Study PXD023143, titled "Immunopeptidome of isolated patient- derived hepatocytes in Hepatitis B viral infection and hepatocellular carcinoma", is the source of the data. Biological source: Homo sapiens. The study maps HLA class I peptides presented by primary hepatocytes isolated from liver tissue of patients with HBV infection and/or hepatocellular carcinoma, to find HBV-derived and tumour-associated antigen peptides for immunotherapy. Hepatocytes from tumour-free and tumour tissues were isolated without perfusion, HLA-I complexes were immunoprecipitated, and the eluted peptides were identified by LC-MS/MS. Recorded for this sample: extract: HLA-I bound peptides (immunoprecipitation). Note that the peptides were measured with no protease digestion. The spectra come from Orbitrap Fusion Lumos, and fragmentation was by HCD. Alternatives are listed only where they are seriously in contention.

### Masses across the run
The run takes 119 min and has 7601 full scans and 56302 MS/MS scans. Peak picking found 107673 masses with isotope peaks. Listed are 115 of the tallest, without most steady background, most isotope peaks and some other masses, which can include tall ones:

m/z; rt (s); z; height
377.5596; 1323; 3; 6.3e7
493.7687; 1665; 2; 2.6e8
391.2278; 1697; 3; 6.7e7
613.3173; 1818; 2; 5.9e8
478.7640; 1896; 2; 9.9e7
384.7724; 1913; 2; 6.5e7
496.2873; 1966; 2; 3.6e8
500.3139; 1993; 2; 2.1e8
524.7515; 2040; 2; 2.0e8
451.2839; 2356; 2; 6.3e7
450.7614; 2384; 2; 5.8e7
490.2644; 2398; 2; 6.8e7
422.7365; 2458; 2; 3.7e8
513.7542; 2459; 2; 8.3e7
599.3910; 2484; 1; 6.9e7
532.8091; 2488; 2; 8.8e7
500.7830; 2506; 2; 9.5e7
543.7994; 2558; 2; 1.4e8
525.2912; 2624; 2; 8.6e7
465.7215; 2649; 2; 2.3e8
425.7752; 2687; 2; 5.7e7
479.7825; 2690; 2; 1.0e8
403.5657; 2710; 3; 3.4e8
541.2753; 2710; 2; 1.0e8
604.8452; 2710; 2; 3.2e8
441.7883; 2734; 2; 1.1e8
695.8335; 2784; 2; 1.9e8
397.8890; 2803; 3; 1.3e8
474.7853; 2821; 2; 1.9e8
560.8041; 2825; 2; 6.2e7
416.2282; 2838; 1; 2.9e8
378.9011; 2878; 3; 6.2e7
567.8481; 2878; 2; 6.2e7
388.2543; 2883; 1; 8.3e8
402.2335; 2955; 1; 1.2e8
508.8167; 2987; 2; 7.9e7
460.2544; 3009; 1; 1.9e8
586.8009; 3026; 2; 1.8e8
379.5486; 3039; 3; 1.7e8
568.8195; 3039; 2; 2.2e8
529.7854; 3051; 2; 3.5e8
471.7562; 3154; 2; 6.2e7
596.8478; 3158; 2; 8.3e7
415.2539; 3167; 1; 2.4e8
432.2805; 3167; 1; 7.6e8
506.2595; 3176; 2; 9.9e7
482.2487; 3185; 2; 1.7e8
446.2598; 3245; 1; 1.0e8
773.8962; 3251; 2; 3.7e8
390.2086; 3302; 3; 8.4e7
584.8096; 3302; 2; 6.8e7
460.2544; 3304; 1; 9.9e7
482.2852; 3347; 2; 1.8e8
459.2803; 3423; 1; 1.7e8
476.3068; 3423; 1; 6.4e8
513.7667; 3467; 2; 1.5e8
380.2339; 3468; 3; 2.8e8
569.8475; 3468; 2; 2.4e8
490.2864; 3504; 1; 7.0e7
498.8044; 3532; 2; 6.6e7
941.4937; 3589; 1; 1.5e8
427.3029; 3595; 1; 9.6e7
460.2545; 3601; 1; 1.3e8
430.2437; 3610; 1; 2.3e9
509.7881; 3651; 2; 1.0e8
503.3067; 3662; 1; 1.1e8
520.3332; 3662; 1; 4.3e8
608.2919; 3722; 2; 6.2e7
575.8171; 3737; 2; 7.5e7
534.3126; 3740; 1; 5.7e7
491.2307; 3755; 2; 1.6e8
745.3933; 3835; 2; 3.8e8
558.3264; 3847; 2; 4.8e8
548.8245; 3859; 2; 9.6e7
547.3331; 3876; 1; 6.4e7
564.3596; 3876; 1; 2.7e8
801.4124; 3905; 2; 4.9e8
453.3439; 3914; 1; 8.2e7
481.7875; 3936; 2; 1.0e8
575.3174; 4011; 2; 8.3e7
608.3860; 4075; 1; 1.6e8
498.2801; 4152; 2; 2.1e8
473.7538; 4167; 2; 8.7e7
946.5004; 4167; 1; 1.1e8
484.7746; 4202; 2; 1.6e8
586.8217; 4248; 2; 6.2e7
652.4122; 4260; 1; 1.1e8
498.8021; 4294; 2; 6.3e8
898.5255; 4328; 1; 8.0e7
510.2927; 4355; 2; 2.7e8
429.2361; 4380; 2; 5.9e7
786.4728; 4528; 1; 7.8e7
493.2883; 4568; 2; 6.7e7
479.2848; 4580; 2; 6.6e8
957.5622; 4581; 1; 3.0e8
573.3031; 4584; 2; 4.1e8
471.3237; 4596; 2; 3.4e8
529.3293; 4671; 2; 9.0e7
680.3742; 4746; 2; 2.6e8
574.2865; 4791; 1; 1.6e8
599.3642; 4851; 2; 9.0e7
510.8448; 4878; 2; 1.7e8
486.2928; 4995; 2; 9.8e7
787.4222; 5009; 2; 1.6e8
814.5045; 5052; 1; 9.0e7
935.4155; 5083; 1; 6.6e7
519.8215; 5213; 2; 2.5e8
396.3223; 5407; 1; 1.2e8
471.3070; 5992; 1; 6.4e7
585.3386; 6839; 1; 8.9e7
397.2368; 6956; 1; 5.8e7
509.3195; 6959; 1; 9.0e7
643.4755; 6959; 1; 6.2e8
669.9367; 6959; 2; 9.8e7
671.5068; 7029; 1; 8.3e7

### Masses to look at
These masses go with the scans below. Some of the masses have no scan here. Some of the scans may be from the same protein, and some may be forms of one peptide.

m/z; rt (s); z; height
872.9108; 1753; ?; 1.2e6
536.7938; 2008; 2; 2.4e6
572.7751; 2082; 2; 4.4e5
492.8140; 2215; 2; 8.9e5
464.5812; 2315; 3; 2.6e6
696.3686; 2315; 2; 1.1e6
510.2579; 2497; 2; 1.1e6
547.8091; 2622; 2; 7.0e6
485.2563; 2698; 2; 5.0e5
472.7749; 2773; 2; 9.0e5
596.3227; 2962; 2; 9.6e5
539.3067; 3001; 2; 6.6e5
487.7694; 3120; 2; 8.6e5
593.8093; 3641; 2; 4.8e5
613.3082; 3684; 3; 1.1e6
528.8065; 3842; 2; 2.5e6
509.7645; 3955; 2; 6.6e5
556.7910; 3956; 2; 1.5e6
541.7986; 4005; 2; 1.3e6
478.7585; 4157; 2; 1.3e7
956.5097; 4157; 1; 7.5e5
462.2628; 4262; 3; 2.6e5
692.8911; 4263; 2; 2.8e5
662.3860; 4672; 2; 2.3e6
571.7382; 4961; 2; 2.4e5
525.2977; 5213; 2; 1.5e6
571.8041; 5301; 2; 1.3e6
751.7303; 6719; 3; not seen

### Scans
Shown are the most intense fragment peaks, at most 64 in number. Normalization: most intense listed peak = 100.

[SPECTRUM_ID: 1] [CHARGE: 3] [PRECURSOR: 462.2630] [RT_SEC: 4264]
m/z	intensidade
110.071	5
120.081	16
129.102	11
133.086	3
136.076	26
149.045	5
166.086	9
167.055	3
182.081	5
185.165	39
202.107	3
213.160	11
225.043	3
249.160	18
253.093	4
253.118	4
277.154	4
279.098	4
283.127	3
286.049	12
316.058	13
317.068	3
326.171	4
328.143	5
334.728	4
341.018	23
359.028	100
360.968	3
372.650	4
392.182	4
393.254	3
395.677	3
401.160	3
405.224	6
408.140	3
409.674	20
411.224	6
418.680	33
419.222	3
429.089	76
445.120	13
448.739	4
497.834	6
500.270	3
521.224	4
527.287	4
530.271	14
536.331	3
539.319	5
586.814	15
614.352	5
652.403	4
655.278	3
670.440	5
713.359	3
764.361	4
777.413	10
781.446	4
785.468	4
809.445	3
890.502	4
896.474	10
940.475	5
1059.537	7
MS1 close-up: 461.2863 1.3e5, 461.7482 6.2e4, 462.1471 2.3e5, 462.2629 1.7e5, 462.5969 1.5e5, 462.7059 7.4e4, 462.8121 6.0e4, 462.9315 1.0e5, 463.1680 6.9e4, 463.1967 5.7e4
Peptide call: LVLYDEIKKYT, 0.99
Source protein: ADP/ATP translocase 2 (SLC25A5, P05141)
Matched peaks: 136.076 imm Y, 185.165 a2, 213.160 b2, 283.127 y2, 392.182 internal-LYD, 408.140 internal-YDE, 411.224 y3, 448.739 y7(2+), 521.224 internal-LYDE, 530.271 y8(2+), 539.319 y4, 586.814 y9(2+), 652.403 y5, 781.446 y6, 896.474 y7, 1059.537 y8

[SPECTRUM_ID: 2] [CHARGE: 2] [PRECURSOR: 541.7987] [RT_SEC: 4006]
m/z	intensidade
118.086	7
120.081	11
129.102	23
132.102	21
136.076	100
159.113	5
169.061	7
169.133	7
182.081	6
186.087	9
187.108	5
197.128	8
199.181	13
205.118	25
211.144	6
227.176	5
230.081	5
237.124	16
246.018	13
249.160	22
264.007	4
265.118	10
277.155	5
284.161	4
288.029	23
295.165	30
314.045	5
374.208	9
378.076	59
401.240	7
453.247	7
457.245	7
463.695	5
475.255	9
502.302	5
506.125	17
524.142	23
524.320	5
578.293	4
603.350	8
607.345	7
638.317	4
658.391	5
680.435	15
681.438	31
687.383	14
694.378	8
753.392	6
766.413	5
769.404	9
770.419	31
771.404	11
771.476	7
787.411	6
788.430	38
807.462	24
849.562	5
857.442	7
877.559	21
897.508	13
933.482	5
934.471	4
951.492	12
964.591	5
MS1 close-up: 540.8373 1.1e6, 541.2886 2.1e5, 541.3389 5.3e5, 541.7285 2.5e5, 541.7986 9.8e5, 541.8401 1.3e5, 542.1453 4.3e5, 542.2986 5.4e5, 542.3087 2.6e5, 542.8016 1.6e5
Peptide call: GQKPLYTYL, 0.99
Source protein: Glucokinase regulatory protein (GCKR, Q14397)
Matched peaks: 132.102 y1, 136.076 imm Y, 169.061 b2-17, 186.087 b2, 277.155 y2-18, 295.165 y2, 374.208 internal-PLY, 475.255 internal-PLYT, 502.302 internal-KPLY, 524.320 b5, 638.317 internal-PLYTY, 687.383 b6, 770.419 b7-18, 771.404 b7-17, 788.430 b7, 897.508 y7, 933.482 b8-18, 934.471 b8-17, 951.492 b8

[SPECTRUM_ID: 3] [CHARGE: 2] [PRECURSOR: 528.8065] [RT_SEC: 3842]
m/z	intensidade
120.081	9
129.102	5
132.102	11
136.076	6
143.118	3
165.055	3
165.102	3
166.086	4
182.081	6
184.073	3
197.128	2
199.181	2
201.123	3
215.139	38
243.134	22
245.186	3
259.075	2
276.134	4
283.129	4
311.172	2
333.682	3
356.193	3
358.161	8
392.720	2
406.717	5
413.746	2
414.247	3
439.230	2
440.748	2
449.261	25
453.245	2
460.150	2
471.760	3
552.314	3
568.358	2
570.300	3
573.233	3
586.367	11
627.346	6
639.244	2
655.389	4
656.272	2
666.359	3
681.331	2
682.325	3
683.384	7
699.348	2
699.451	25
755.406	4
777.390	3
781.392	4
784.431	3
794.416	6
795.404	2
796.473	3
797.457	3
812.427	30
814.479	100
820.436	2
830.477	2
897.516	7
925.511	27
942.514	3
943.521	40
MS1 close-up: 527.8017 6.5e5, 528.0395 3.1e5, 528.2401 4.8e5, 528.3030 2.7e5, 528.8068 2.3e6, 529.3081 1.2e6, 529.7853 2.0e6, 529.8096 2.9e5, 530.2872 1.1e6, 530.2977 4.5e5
Peptide call: LEDLRQGLL, 0.99
Source protein: Apolipoprotein A-I (APOA1, P02647)
Matched peaks: 132.102 y1, 215.139 a2, 243.134 b2, 245.186 y2, 358.161 b3, 406.717 b7(2+), 586.367 y5, 627.346 b5, 699.451 y6, 755.406 b6, 784.431 a7, 794.416 b7-18, 795.404 b7-17, 796.473 y7-18, 797.457 y7-17, 812.427 b7, 814.479 y7, 897.516 a8, 925.511 b8, 943.521 y8
Probable co-eluting peptide: QQVPVNQVF, 2+, precursor 529.79. Ions: 166.086 y1, 356.193 b3, 453.245 b4, 552.314 b5, 666.359 b6

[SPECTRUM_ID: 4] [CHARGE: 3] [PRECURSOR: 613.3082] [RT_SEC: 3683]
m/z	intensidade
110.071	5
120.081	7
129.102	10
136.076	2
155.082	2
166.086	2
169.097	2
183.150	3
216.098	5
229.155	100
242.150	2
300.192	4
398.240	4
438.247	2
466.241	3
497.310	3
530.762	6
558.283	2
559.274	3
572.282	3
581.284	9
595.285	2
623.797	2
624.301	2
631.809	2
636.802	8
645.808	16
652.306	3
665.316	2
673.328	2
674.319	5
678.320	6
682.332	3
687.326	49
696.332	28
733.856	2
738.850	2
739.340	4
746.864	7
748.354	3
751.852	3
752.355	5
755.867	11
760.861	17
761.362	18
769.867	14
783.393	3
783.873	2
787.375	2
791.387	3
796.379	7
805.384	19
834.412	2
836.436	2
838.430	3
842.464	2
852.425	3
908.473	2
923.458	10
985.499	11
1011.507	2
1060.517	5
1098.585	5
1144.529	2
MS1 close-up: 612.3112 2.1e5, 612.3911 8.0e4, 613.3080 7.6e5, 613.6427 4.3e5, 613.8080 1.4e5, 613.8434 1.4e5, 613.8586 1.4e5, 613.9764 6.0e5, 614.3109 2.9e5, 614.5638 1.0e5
Peptide call: TGLGHDASIAHTETFAPI, 0.99
Source protein: Alpha-aminoadipic semialdehyde dehydrogenase (ALDH7A1, P49419)
Matched peaks: 110.071 imm H, 120.081 imm F, 169.097 internal-AP, 229.155 y2, 300.192 y3, 438.247 a5, 466.241 b5, 530.762 b11(2+), 572.282 b12-18(2+), 581.284 b12(2+), 636.802 b13-18(2+), 645.808 b13(2+), 652.306 b7, 687.326 b14-18(2+), 696.332 b14(2+), 739.340 b8, 760.861 b15-18(2+), 761.362 b15-18(2+) 13C, 769.867 b15(2+), 796.379 b16-18(2+), 805.384 b16(2+), 834.412 b9-18, 852.425 b9, 923.458 b10, 1060.517 b11

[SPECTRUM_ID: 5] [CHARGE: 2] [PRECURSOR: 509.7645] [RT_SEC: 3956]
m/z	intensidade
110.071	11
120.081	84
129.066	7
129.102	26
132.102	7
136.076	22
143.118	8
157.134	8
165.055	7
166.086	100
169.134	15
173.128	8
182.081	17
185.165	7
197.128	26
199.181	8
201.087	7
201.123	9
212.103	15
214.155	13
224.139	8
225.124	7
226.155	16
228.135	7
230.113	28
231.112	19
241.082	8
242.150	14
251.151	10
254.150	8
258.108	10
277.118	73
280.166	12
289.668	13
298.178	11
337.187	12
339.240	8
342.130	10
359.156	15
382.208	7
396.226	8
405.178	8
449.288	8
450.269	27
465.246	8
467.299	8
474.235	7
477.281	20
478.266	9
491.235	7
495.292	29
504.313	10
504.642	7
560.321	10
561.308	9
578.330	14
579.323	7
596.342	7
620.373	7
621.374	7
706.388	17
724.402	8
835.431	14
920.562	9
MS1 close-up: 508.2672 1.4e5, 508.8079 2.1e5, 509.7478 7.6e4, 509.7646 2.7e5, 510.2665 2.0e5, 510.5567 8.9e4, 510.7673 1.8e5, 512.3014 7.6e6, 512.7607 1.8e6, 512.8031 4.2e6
Peptide call: QLGPVTQEF, 0.99
Source protein: Apolipoprotein A-I (APOA1, P02647)
Matched peaks: 120.081 imm F, 166.086 y1, 169.134 internal-PV-28, 173.128 internal-VT-28, 197.128 internal-PV, 201.123 internal-VT, 212.103 internal-TQ-18, 214.155 a2, 224.139 b2-18, 225.124 b2-17, 230.113 internal-TQ, 242.150 b2, 254.150 internal-GPV, 258.108 internal-QE, 277.118 y2-18, 280.166 internal-PVT-18, 298.178 internal-PVT, 359.156 internal-TQE, 396.226 b4, 405.178 y3-18, 467.299 a5, 477.281 b5-18, 478.266 b5-17, 495.292 b5, 578.330 b6-18, 579.323 b6-17, 596.342 b6, 706.388 b7-18, 724.402 b7, 835.431 b8-18

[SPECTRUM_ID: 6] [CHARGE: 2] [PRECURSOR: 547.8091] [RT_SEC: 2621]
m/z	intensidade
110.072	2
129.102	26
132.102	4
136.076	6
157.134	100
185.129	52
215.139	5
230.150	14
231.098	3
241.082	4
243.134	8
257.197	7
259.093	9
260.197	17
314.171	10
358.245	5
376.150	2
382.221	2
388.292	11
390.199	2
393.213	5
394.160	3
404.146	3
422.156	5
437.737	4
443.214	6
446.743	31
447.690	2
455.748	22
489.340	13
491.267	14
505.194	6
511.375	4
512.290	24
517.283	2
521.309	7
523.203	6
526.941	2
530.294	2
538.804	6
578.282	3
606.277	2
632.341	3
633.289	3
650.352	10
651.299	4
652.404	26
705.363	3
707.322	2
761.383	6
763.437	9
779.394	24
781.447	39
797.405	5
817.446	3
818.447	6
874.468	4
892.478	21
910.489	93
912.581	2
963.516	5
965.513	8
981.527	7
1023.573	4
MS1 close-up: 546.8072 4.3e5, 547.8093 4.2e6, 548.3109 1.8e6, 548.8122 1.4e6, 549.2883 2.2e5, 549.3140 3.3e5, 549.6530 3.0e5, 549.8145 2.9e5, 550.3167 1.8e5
Peptide call: ALEEYTKKL, 0.99
Source protein: Apolipoprotein A-I (APOA1, P02647)
Matched peaks: 132.102 y1, 136.076 imm Y, 157.134 a2, 185.129 b2, 215.139 internal-LE-28, 230.150 internal-TK, 231.098 internal-EE-28, 241.082 internal-EE-18, 243.134 internal-LE, 257.197 internal-KK, 259.093 internal-EE, 260.197 y2, 314.171 b3, 358.245 internal-TKK, 376.150 internal-EYT-18, 382.221 y6-18(2+), 388.292 y3, 393.213 internal-YTK, 394.160 internal-EYT, 404.146 internal-EEY-18, 422.156 internal-EEY, 443.214 b4, 446.743 y7-18(2+), 455.748 y7(2+), 489.340 y4, 512.290 y8(2+), 521.309 internal-YTKK, 523.203 internal-EEYT, 538.804 parent-18(2+), 578.282 a5, 606.277 b5, 652.404 y5, 707.322 b6, 763.437 y6-18, 781.447 y6, 892.478 y7-18, 910.489 y7, 963.516 b8, 1023.573 y8

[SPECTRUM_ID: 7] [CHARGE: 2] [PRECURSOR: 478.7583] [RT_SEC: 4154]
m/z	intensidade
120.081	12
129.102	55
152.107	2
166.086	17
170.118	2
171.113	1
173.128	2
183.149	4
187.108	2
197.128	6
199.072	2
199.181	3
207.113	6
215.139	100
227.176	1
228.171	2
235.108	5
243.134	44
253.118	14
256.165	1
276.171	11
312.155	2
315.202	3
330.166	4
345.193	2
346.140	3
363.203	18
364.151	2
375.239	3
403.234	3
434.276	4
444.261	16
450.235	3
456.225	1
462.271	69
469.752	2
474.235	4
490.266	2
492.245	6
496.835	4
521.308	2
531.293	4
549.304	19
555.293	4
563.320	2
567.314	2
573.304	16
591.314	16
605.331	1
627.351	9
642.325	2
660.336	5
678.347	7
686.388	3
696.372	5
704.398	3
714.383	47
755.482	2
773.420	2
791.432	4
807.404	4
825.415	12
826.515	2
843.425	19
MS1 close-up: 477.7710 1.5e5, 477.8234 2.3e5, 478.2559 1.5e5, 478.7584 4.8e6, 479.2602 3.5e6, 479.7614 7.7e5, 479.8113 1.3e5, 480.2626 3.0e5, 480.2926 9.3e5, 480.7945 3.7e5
Peptide call: LESFKVSF, 0.99
Source protein: Apolipoprotein A-I (APOA1, P02647)
Matched peaks: 120.081 imm F, 166.086 y1, 187.108 internal-VS, 215.139 a2, 228.171 internal-KV, 235.108 y2-18, 243.134 b2, 253.118 y2, 276.171 internal-FK, 312.155 b3-18, 315.202 internal-KVS, 330.166 b3, 345.193 internal-SFK-18, 346.140 internal-ESF-18, 363.203 internal-SFK, 364.151 internal-ESF, 375.239 internal-FKV, 462.271 y4-18, 469.752 parent-18(2+), 492.245 internal-ESFK, 605.331 b5, 627.351 y5, 686.388 b6-18, 696.372 y6-18, 704.398 b6, 714.383 y6, 773.420 b7-18, 791.432 b7, 825.415 y7-18, 843.425 y7

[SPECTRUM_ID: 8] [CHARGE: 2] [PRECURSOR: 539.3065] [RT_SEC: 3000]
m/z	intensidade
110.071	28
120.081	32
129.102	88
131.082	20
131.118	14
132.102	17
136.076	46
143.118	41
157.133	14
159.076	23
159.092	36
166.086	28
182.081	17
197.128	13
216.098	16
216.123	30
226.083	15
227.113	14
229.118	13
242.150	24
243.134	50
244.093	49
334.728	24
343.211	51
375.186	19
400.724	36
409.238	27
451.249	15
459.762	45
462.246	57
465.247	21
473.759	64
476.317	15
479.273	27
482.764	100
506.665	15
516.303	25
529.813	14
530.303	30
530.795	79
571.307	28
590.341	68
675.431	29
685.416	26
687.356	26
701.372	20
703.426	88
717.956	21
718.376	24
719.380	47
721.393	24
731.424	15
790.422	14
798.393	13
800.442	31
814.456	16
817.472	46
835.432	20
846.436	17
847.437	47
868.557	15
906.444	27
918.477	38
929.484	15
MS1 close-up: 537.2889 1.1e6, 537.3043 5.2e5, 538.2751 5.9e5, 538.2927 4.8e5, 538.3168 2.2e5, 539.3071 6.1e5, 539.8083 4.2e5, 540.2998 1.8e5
Peptide call: SRAFKINEL, 0.98
Source protein: High affinity cGMP-specific 3',5'-cyclic phosphodiesterase 9A (PDE9A, O76083)
Matched peaks: 120.081 imm F, 132.102 y1, 227.113 b2-17, 243.134 y2-18, 343.211 b6-18(2+), 375.186 y3, 400.724 b7-17(2+), 409.238 b7(2+), 462.246 b4, 465.247 b8-17(2+), 473.759 b8(2+), 530.303 parent-18(2+), 530.795 parent-17(2+), 590.341 b5, 675.431 a6, 685.416 b6-18, 703.426 b6, 800.442 b7-17, 817.472 b7, 929.484 b8-17

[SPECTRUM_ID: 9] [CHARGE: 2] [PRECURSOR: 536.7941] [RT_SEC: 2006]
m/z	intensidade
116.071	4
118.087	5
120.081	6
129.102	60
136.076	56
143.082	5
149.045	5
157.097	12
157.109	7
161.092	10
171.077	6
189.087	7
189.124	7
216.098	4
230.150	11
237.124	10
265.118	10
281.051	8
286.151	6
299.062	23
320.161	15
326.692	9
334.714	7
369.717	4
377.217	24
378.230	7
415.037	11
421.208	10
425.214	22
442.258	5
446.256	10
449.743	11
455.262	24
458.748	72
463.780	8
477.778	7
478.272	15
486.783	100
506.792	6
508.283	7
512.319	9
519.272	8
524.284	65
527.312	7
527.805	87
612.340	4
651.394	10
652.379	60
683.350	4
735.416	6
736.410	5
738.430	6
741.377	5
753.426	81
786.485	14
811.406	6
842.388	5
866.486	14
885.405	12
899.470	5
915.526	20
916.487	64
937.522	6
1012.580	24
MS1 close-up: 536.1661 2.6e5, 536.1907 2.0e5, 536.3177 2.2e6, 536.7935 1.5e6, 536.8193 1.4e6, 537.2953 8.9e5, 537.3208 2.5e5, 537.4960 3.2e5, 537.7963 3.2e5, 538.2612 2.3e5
Peptide call: GVYTKVSRY, 0.99
Source protein: Vitamin K-dependent protein C (PROC, P04070)
Matched peaks: 129.102 a2, 136.076 imm Y, 157.097 b2, 230.150 internal-TK, 237.124 internal-YT-28, 265.118 internal-YT, 320.161 b3, 326.692 y5(2+), 377.217 y6(2+), 421.208 b4, 425.214 y3, 446.256 b8(2+), 449.743 y7-18(2+), 458.748 y7(2+), 508.283 y8(2+), 524.284 y4, 652.379 y5, 753.426 y6, 899.470 y7-17, 916.487 y7

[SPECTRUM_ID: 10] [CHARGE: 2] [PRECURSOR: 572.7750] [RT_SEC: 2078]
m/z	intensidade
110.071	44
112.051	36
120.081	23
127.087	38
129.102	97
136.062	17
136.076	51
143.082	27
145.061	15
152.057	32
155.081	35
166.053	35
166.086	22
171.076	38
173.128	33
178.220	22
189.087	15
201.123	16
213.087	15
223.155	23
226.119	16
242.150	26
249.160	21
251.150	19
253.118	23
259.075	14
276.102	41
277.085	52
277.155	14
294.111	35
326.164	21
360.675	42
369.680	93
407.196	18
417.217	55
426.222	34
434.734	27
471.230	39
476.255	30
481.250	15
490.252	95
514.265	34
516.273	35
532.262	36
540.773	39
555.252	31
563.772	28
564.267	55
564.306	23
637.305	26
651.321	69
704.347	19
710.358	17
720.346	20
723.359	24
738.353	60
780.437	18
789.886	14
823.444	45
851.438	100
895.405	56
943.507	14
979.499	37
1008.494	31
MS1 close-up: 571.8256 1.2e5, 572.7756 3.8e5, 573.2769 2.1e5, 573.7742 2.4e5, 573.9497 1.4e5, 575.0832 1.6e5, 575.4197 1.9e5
Peptide call: RDLEHSLQM[+15.9949], 0.99
Source protein: Serine/threonine-protein kinase MRCK beta (CDC42BPB, Q9Y5S2)
Matched peaks: 110.071 imm H, 166.053 y1, 173.128 internal-SL-28, 201.123 internal-SL, 242.150 internal-LQ, 276.102 y2-18, 277.085 y2-17, 294.111 y2, 326.164 b5(2+), 360.675 b6-18(2+), 369.680 b6(2+), 407.196 y3, 417.217 b7-18(2+), 426.222 b7(2+), 481.250 b8-18(2+), 490.252 b8(2+), 514.265 b4, 540.773 parent-64(2+), 563.772 parent-18(2+), 564.267 parent-17(2+), 651.321 b5, 710.358 a6, 720.346 b6-18, 738.353 b6, 823.444 a7, 851.438 b7, 979.499 b8

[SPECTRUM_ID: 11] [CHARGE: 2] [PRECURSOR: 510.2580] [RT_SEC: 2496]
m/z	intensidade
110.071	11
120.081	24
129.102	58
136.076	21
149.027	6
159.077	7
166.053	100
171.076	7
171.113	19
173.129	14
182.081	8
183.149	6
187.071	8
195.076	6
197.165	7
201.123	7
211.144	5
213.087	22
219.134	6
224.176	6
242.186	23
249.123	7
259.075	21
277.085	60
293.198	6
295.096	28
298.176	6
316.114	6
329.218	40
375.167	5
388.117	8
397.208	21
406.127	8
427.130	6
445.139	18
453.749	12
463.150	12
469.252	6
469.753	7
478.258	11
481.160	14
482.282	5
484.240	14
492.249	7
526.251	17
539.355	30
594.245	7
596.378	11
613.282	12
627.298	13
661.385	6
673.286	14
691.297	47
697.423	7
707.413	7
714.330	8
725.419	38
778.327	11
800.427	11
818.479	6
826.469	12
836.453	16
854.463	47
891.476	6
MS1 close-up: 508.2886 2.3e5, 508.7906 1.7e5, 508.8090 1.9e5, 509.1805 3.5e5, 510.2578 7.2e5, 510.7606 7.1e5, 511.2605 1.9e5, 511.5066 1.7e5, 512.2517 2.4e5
Peptide call: KLSPLGEEM[+15.9949], 0.99
Source protein: Apolipoprotein A-I (APOA1, P02647)
Matched peaks: 159.077 internal-GE-28, 166.053 y1, 171.113 internal-LG, 173.129 internal-LS-28, 183.149 internal-PL-28, 187.071 internal-GE, 201.123 internal-LS, 211.144 internal-PL, 224.176 b2-18, 242.186 b2, 277.085 y2-18, 295.096 y2, 298.176 internal-LSP, 316.114 internal-GEE, 329.218 b3, 397.208 internal-PLGE, 406.127 y3-18, 463.150 y4-18, 478.258 parent-64(2+), 481.160 y4, 526.251 internal-PLGEE, 539.355 b5, 594.245 y5, 596.378 b6, 627.298 y6-64, 673.286 y6-18, 691.297 y6, 697.423 a7, 707.413 b7-18, 714.330 y7-64, 725.419 b7, 778.327 y7, 826.469 a8, 836.453 b8-18, 854.463 b8

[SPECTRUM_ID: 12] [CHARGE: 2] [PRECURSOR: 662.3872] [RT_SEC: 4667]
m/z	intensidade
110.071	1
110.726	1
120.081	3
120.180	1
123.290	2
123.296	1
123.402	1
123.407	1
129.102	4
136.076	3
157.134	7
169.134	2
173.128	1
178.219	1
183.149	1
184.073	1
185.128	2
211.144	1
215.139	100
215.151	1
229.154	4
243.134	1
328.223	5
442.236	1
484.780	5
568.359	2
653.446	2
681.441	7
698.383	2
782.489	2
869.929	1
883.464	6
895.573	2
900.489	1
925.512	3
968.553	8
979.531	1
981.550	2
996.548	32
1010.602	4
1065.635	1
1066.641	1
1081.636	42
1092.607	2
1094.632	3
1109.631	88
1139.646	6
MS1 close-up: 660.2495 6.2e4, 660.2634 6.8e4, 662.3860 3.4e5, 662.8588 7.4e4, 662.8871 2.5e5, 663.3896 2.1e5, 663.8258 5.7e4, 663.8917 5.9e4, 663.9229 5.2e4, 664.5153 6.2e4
Peptide call: ALEDLRQGLLPV, 0.99
Source protein: Apolipoprotein A-I (APOA1, P02647)
Matched peaks: 157.134 a2, 183.149 internal-LP-28, 185.128 b2, 211.144 internal-LP, 215.139 y2, 243.134 internal-LE, 328.223 y3, 442.236 b8(2+), 698.383 b6, 782.489 y7, 883.464 b8, 895.573 y8, 968.553 a9, 979.531 b9-17, 996.548 b9, 1010.602 y9, 1081.636 a10, 1092.607 b10-17, 1109.631 b10, 1139.646 y10

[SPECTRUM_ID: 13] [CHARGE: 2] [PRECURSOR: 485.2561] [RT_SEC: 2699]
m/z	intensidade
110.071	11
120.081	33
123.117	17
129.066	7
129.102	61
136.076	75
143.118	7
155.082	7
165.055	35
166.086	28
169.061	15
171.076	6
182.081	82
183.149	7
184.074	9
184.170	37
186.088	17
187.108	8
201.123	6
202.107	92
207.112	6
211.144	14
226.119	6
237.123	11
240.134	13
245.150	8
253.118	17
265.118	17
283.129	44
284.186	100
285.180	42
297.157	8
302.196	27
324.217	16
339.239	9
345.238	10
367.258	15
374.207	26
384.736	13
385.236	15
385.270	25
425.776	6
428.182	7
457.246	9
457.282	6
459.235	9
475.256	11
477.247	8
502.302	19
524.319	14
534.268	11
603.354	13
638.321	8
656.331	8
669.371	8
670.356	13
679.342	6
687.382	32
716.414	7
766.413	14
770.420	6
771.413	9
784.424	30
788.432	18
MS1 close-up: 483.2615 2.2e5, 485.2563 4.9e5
Relative to scan 2, the neutral mass is about 113.09 Da lighter. Recurring here: that scan's b2, b5, b6 and b7. Moved by the same mass: scan 2's y2 to 182.081 (y1 here), y7 to 784.424 (y6 here).
Peptide call: GQKPLYTY, 0.99
Source protein: Glucokinase regulatory protein (GCKR, Q14397)
Matched peaks: 136.076 imm Y, 169.061 b2-17, 182.081 y1, 186.088 b2, 265.118 y2-18, 283.129 y2, 297.157 b3-17, 339.239 internal-KPL, 374.207 internal-PLY, 428.182 y3-18, 475.256 internal-PLYT, 502.302 internal-KPLY, 524.319 b5, 638.321 y5-18, 656.331 y5, 669.371 b6-18, 670.356 b6-17, 687.382 b6, 766.413 y6-18, 770.420 b7-18, 784.424 y6, 788.432 b7

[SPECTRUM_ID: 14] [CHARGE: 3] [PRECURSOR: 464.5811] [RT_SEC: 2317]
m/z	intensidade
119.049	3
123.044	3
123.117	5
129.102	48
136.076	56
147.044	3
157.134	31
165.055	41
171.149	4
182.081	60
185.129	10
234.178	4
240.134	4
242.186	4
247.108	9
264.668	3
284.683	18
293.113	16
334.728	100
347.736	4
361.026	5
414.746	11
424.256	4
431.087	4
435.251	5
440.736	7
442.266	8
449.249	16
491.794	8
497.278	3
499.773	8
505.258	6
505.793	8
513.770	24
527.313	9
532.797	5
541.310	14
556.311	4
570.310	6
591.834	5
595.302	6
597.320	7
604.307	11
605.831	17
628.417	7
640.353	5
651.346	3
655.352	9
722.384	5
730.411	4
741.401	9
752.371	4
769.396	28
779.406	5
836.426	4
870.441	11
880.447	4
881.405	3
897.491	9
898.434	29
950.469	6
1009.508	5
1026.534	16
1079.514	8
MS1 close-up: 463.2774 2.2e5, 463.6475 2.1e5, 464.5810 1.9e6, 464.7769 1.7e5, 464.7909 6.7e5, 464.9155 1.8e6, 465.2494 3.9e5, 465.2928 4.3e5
Peptide call: ALKENGGARLAEY, 0.99
Source protein: Apolipoprotein A-I (APOA1, P02647)
Matched peaks: 136.076 imm Y, 157.134 a2, 182.081 y1, 185.129 b2, 242.186 internal-LK, 293.113 y2-18, 424.256 b4-18, 440.736 b9-17(2+), 442.266 b4, 449.249 b9(2+), 497.278 b10-17(2+), 505.793 b10(2+), 532.797 b11-17(2+), 541.310 b11(2+), 556.311 b5, 595.302 y11-18(2+), 597.320 b12-17(2+), 604.307 y11(2+), 605.831 b12(2+), 651.346 y5, 722.384 y6, 779.406 y7, 836.426 y8, 897.491 b9, 950.469 y9, 1079.514 y10

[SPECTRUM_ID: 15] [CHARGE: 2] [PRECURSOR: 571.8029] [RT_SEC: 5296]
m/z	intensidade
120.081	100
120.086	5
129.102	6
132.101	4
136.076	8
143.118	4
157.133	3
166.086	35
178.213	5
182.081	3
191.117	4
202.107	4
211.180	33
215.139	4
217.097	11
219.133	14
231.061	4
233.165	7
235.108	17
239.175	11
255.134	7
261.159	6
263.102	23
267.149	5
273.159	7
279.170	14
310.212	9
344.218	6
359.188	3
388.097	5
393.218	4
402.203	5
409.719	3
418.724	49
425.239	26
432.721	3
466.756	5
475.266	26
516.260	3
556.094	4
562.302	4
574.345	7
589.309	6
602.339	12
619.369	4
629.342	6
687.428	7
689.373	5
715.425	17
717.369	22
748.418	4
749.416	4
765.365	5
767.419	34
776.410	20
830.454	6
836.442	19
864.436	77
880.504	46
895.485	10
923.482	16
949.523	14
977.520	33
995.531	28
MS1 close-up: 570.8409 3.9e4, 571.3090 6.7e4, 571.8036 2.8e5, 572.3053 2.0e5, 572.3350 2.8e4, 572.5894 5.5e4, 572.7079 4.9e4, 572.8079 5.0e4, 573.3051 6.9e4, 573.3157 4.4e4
Peptide call: FDLGRQFLF, 0.99
Source protein: Dol-P-Man:Man(5)GlcNAc(2)-PP-Dol alpha-1,3-mannosyltransferase (ALG3, Q92685)
Matched peaks: 120.081 imm F, 166.086 y1, 235.108 a2, 261.159 y2-18, 263.102 b2, 279.170 y2, 359.188 b6(2+), 432.721 b7(2+), 589.309 b5, 689.373 a6, 717.369 b6, 767.419 y6, 836.442 a7, 864.436 b7, 880.504 y7, 949.523 a8, 977.520 b8, 995.531 y8

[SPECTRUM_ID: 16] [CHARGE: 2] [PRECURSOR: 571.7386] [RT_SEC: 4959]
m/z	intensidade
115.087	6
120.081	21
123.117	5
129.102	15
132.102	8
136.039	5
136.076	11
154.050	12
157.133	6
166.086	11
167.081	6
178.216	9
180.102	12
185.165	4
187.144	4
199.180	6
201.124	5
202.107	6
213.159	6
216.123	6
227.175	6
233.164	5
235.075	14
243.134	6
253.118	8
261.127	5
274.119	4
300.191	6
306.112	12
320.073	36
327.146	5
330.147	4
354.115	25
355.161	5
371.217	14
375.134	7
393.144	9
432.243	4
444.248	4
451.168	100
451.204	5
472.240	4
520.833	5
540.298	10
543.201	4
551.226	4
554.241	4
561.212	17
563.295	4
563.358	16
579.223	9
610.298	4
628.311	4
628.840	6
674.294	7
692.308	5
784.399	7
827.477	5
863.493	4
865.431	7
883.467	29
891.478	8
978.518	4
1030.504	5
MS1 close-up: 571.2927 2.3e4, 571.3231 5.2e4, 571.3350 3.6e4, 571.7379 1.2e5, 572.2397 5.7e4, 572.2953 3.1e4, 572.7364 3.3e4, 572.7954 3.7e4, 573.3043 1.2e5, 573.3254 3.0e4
Peptide call: M[+15.9949]LSCLEHMY, 0.25
Source protein: High affinity cGMP-specific 3',5'-cyclic phosphodiesterase 9A (PDE9A, O76083), if the peptide is right
Matched peaks: 136.076 imm Y, 261.127 b2, 330.147 b3-18, 451.168 b4, 561.212 y4-18, 579.223 y4, 674.294 y5-18, 692.308 y5
Probable co-eluting peptide: LM[+15.9949]VDRIFSF, 2+, precursor 572.30. Ions: 166.086 y1, 253.118 y2, 784.399 y6, 883.467 y7, 891.478 b7, 1030.504 y8

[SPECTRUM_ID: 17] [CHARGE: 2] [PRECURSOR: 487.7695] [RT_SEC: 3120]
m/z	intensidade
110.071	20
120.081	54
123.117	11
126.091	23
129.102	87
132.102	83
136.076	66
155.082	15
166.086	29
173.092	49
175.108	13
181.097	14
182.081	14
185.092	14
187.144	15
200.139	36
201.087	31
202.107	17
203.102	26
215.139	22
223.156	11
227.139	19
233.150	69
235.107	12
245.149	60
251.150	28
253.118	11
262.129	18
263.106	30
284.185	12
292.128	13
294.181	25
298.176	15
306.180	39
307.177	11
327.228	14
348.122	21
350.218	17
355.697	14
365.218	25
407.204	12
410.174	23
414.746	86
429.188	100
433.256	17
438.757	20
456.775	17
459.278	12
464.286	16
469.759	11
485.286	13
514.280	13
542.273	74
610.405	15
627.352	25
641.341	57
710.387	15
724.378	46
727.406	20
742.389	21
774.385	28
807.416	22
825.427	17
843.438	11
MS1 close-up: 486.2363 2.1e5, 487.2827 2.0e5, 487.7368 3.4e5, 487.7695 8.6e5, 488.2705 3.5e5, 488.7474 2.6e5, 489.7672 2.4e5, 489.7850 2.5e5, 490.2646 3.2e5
Peptide call: YQHIVTTL, 0.95
Source protein: Prenylcysteine oxidase 1 (PCYOX1, Q9UHG3)
Matched peaks: 110.071 imm H, 132.102 y1, 136.076 imm Y, 215.139 y2-18, 233.150 y2, 292.128 b2, 350.218 internal-HIV, 429.188 b3, 514.280 a4, 542.273 b4, 641.341 b5, 724.378 b6-18, 742.389 b6, 825.427 b7-18, 843.438 b7
Probable co-eluting peptide: AEM[+15.9949]YVAKF, 2+, precursor 487.74. Ions: 166.086 y1, 201.087 b2, 294.181 y2, 348.122 b3, 365.218 y3, 464.286 y4, 627.352 y5, 774.385 y6

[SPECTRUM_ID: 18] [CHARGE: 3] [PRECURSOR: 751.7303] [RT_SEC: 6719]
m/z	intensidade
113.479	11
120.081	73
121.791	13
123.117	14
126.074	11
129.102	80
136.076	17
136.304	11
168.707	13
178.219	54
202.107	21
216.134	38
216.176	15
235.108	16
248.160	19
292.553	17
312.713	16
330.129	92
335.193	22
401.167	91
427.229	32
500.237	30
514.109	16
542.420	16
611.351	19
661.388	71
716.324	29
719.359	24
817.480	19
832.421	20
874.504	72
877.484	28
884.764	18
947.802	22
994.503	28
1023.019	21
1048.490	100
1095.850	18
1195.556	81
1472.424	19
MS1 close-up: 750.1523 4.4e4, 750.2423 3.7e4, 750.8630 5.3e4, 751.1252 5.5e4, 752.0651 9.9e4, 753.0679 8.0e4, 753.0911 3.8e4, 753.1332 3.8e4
Peptide call: [+42.0106]-TDAAVSFAKDFLAGGVAAAISKT, 0.99
Source protein: ADP/ATP translocase 2 (SLC25A5, P05141)
Matched peaks: 120.081 imm F, 216.134 internal-SK, 235.108 internal-SF, 248.160 y2, 330.129 b3, 335.193 y3, 401.167 b4, 500.237 b5, 661.388 y7, 716.324 b7-18, 817.480 y9, 832.421 b17(2+), 874.504 y10, 877.484 y18(2+), 994.503 b21-18(2+), 1048.490 b10, 1195.556 b11

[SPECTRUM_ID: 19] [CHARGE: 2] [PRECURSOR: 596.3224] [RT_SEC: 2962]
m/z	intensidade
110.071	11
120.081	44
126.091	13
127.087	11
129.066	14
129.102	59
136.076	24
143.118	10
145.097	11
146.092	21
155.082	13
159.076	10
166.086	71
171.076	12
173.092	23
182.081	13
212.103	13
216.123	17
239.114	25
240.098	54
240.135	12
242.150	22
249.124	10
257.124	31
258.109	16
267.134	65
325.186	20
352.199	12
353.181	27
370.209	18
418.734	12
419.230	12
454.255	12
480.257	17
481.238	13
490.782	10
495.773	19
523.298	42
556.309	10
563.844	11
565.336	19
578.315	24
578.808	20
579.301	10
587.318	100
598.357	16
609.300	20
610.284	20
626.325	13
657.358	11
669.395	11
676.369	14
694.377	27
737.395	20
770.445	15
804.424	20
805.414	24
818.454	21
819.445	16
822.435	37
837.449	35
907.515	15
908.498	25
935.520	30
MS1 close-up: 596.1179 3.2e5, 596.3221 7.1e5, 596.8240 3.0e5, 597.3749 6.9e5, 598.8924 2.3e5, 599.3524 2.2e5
Peptide call: QQIQEKVATF, 0.99
Source protein: Serine/arginine repetitive matrix protein 2 (SRRM2, Q9UQ35)
Matched peaks: 120.081 imm F, 145.097 internal-AT-28, 155.082 internal-AT-18, 166.086 y1, 173.092 internal-AT, 239.114 b2-18, 240.098 b2-17, 242.150 internal-QI, 249.124 y2-18, 257.124 b2, 258.109 internal-QE, 267.134 y2, 352.199 b3-18, 353.181 b3-17, 370.209 b3, 418.734 b7-18(2+), 419.230 y4-18, 454.255 b8-18(2+), 480.257 b4-18, 481.238 b4-17, 565.336 y5, 587.318 parent-18(2+), 609.300 b5-18, 610.284 b5-17, 676.369 y6-18, 694.377 y6, 737.395 b6-18, 804.424 y7-18, 805.414 y7-17, 822.435 y7, 837.449 b7-17, 935.520 y8

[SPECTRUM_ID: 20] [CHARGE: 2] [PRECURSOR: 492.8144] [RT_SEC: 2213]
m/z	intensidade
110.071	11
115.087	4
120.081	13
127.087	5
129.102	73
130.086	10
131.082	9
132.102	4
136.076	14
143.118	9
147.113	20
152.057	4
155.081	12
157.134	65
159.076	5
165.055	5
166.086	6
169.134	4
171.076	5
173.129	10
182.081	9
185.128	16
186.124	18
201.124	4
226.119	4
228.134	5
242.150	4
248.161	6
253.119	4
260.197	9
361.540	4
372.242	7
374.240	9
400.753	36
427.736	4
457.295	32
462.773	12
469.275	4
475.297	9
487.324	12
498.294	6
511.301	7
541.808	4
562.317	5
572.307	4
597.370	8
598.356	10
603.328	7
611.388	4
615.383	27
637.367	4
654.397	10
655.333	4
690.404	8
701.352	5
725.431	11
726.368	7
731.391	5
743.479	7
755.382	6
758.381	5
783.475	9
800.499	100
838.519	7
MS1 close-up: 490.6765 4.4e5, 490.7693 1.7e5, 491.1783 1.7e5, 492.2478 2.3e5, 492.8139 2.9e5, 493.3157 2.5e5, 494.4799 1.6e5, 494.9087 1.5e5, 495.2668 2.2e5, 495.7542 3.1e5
Peptide call: ALGKQLNLK, 0.99
Source protein: Apolipoprotein A-I (APOA1, P02647)
Matched peaks: 129.102 y1-18, 130.086 y1-17, 147.113 y1, 157.134 a2, 185.128 b2, 186.124 internal-GK, 228.134 internal-LN, 242.150 b3, 260.197 y2, 372.242 y6(2+), 374.240 y3, 400.753 y7(2+), 457.295 y8(2+), 469.275 internal-QLNL, 487.324 y4, 598.356 y5-17, 611.388 b6, 615.383 y5, 725.431 b7, 743.479 y6, 783.475 y7-17, 800.499 y7, 838.519 b8

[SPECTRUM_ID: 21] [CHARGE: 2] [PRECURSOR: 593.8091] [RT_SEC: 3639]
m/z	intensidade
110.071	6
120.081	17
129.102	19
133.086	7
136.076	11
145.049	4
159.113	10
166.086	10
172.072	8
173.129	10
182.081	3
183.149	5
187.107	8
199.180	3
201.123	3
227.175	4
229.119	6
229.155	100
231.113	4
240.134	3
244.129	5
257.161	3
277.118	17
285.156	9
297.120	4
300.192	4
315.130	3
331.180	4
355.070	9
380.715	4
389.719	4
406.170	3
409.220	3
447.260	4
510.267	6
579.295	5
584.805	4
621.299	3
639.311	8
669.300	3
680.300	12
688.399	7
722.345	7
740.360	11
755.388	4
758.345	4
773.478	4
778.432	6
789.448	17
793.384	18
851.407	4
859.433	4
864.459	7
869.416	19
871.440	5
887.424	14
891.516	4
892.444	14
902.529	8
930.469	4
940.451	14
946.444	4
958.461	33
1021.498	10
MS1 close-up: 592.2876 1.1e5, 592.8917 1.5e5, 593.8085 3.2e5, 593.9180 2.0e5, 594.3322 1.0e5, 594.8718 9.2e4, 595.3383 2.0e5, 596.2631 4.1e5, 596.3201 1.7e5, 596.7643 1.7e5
Relative to scan 4, this peptide measures about 651.30 Da lighter. The peaks in common include scan 4's y2 and y3. Moved by the same mass: scan 4's b9 to 201.123 (b2 here), b11 to 409.220 (b4 here).
Peptide call: SIAHTETFAPI, 0.99
Source protein: Alpha-aminoadipic semialdehyde dehydrogenase (ALDH7A1, P49419)
Matched peaks: 110.071 imm H, 120.081 imm F, 173.129 a2, 201.123 b2, 229.155 y2, 300.192 y3, 409.220 b4, 447.260 y4, 510.267 b5, 584.805 parent-18(2+), 621.299 b6-18, 639.311 b6, 722.345 b7-18, 740.360 b7, 859.433 a8, 869.416 b8-18, 887.424 b8, 930.469 a9, 940.451 b9-18, 958.461 b9

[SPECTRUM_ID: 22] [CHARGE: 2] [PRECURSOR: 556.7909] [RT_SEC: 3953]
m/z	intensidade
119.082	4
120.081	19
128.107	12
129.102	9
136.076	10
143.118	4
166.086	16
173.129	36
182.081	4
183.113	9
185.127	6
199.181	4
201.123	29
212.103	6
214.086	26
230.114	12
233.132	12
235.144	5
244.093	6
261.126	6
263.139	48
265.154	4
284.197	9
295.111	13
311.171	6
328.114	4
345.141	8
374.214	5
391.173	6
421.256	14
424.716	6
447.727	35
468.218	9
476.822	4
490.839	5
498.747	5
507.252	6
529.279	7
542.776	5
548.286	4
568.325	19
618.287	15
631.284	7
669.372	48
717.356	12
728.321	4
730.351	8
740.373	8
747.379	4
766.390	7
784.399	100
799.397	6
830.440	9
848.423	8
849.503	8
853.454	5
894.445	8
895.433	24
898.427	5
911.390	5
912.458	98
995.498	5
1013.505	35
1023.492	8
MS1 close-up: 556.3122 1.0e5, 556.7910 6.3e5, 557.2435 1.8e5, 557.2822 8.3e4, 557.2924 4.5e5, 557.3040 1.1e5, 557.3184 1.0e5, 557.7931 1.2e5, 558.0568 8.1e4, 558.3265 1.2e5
Peptide call: VTQDTFRVF, 0.99
Source protein: Inter-alpha-trypsin inhibitor heavy chain H4 (ITIH4, Q3T052, Bos taurus), a common contaminant
Matched peaks: 120.081 imm F, 166.086 y1, 173.129 a2, 183.113 b2-18, 201.123 b2, 212.103 internal-TQ-18, 230.114 internal-TQ, 244.093 internal-QD, 265.154 y2, 311.171 b3-18, 345.141 internal-TQD, 421.256 y3, 424.716 b7(2+), 447.727 y7-18(2+), 498.747 y8-17(2+), 507.252 y8(2+), 568.325 y4, 669.372 y5, 766.390 y6-18, 784.399 y6, 848.423 b7, 894.445 y7-18, 895.433 y7-17, 912.458 y7, 995.498 y8-18, 1013.505 y8

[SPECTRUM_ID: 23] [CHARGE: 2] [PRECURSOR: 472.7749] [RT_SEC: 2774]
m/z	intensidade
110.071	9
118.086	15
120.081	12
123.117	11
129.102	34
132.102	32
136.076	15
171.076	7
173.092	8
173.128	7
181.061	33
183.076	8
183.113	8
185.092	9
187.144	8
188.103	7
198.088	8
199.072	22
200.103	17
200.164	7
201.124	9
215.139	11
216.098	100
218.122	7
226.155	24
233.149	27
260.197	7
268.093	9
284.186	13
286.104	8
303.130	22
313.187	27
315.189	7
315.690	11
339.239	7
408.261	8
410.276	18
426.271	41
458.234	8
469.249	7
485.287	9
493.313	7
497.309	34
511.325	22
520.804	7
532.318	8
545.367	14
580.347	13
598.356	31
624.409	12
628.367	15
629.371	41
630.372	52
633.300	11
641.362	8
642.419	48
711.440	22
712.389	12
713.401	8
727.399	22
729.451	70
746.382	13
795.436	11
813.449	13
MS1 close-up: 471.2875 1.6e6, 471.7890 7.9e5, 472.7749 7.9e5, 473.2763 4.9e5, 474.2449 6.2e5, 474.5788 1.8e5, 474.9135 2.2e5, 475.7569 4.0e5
Peptide call: SQSPKIATL, 0.99
Source protein: Glucokinase regulatory protein (GCKR, Q14397)
Matched peaks: 132.102 y1, 188.103 a2, 198.088 b2-18, 199.072 b2-17, 215.139 y2-18, 216.098 b2, 233.149 y2, 286.104 b3-17, 303.130 b3, 313.187 internal-SPK, 339.239 internal-PKI, 410.276 internal-PKIA, 426.271 internal-SPKI, 511.325 internal-PKIAT, 545.367 y5, 624.409 y6-18, 641.362 b6, 642.419 y6, 711.440 y7-18, 729.451 y7, 795.436 b8-18, 813.449 b8

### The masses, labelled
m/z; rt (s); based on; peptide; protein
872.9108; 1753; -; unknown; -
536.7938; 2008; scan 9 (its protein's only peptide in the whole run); GVYTKVSRY; PROC (rests on one peptide)
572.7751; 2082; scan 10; RDLEHSLQM[+15.9949]; CDC42BPB
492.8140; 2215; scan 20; ALGKQLNLK; APOA1
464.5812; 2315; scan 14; ALKENGGARLAEY; APOA1
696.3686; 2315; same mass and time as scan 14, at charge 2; ALKENGGARLAEY; APOA1
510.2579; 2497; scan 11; KLSPLGEEM[+15.9949]; APOA1
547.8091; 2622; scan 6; ALEEYTKKL; APOA1
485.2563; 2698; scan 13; GQKPLYTY; GCKR
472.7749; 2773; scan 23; SQSPKIATL; GCKR
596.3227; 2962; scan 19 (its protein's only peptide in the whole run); QQIQEKVATF; SRRM2 (rests on one peptide)
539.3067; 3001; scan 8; SRAFKINEL; PDE9A
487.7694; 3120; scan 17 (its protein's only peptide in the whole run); YQHIVTTL; PCYOX1 (rests on one peptide)
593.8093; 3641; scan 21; SIAHTETFAPI; ALDH7A1
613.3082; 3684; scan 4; TGLGHDASIAHTETFAPI; ALDH7A1
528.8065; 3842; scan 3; LEDLRQGLL; APOA1
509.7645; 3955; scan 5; QLGPVTQEF; APOA1
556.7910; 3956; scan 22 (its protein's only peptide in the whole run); VTQDTFRVF; ITIH4 of Bos taurus, a contaminant (rests on one peptide)
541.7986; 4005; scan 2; GQKPLYTYL; GCKR
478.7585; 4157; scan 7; LESFKVSF; APOA1
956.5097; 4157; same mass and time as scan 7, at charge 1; LESFKVSF; APOA1
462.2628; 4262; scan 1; LVLYDEIKKYT; SLC25A5
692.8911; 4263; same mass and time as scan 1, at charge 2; LVLYDEIKKYT; SLC25A5
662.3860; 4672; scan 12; ALEDLRQGLLPV; APOA1
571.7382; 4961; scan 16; M[+15.9949]LSCLEHMY (only a guess); PDE9A, if the peptide is right
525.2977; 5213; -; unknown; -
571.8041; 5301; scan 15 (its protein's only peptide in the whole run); FDLGRQFLF; ALG3 (rests on one peptide)
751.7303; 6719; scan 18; [+42.0106]-TDAAVSFAKDFLAGGVAAAISKT; SLC25A5

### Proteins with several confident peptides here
- Scans 1 and 18: 2 peptides of ADP/ATP translocase 2 (SLC25A5, P05141). These scans cover residues 2-24 and 288-298 of its 298 residues.
- Scans 2, 13 and 23: 3 peptides of Glucokinase regulatory protein (GCKR, Q14397). These scans cover residues 129-137 and 308-316 of its 625 residues.
- Scans 3, 5, 6, 7, 11, 12, 14 and 20: 8 peptides of Apolipoprotein A-I (APOA1, P02647). These scans cover residues 61-69, 87-95, 164-172, 204-216, 234-253 and 256-264 of its 267 residues.
- Scans 4 and 21: 2 peptides of Alpha-aminoadipic semialdehyde dehydrogenase (ALDH7A1, P49419). These scans cover residues 415-432 of its 539 residues.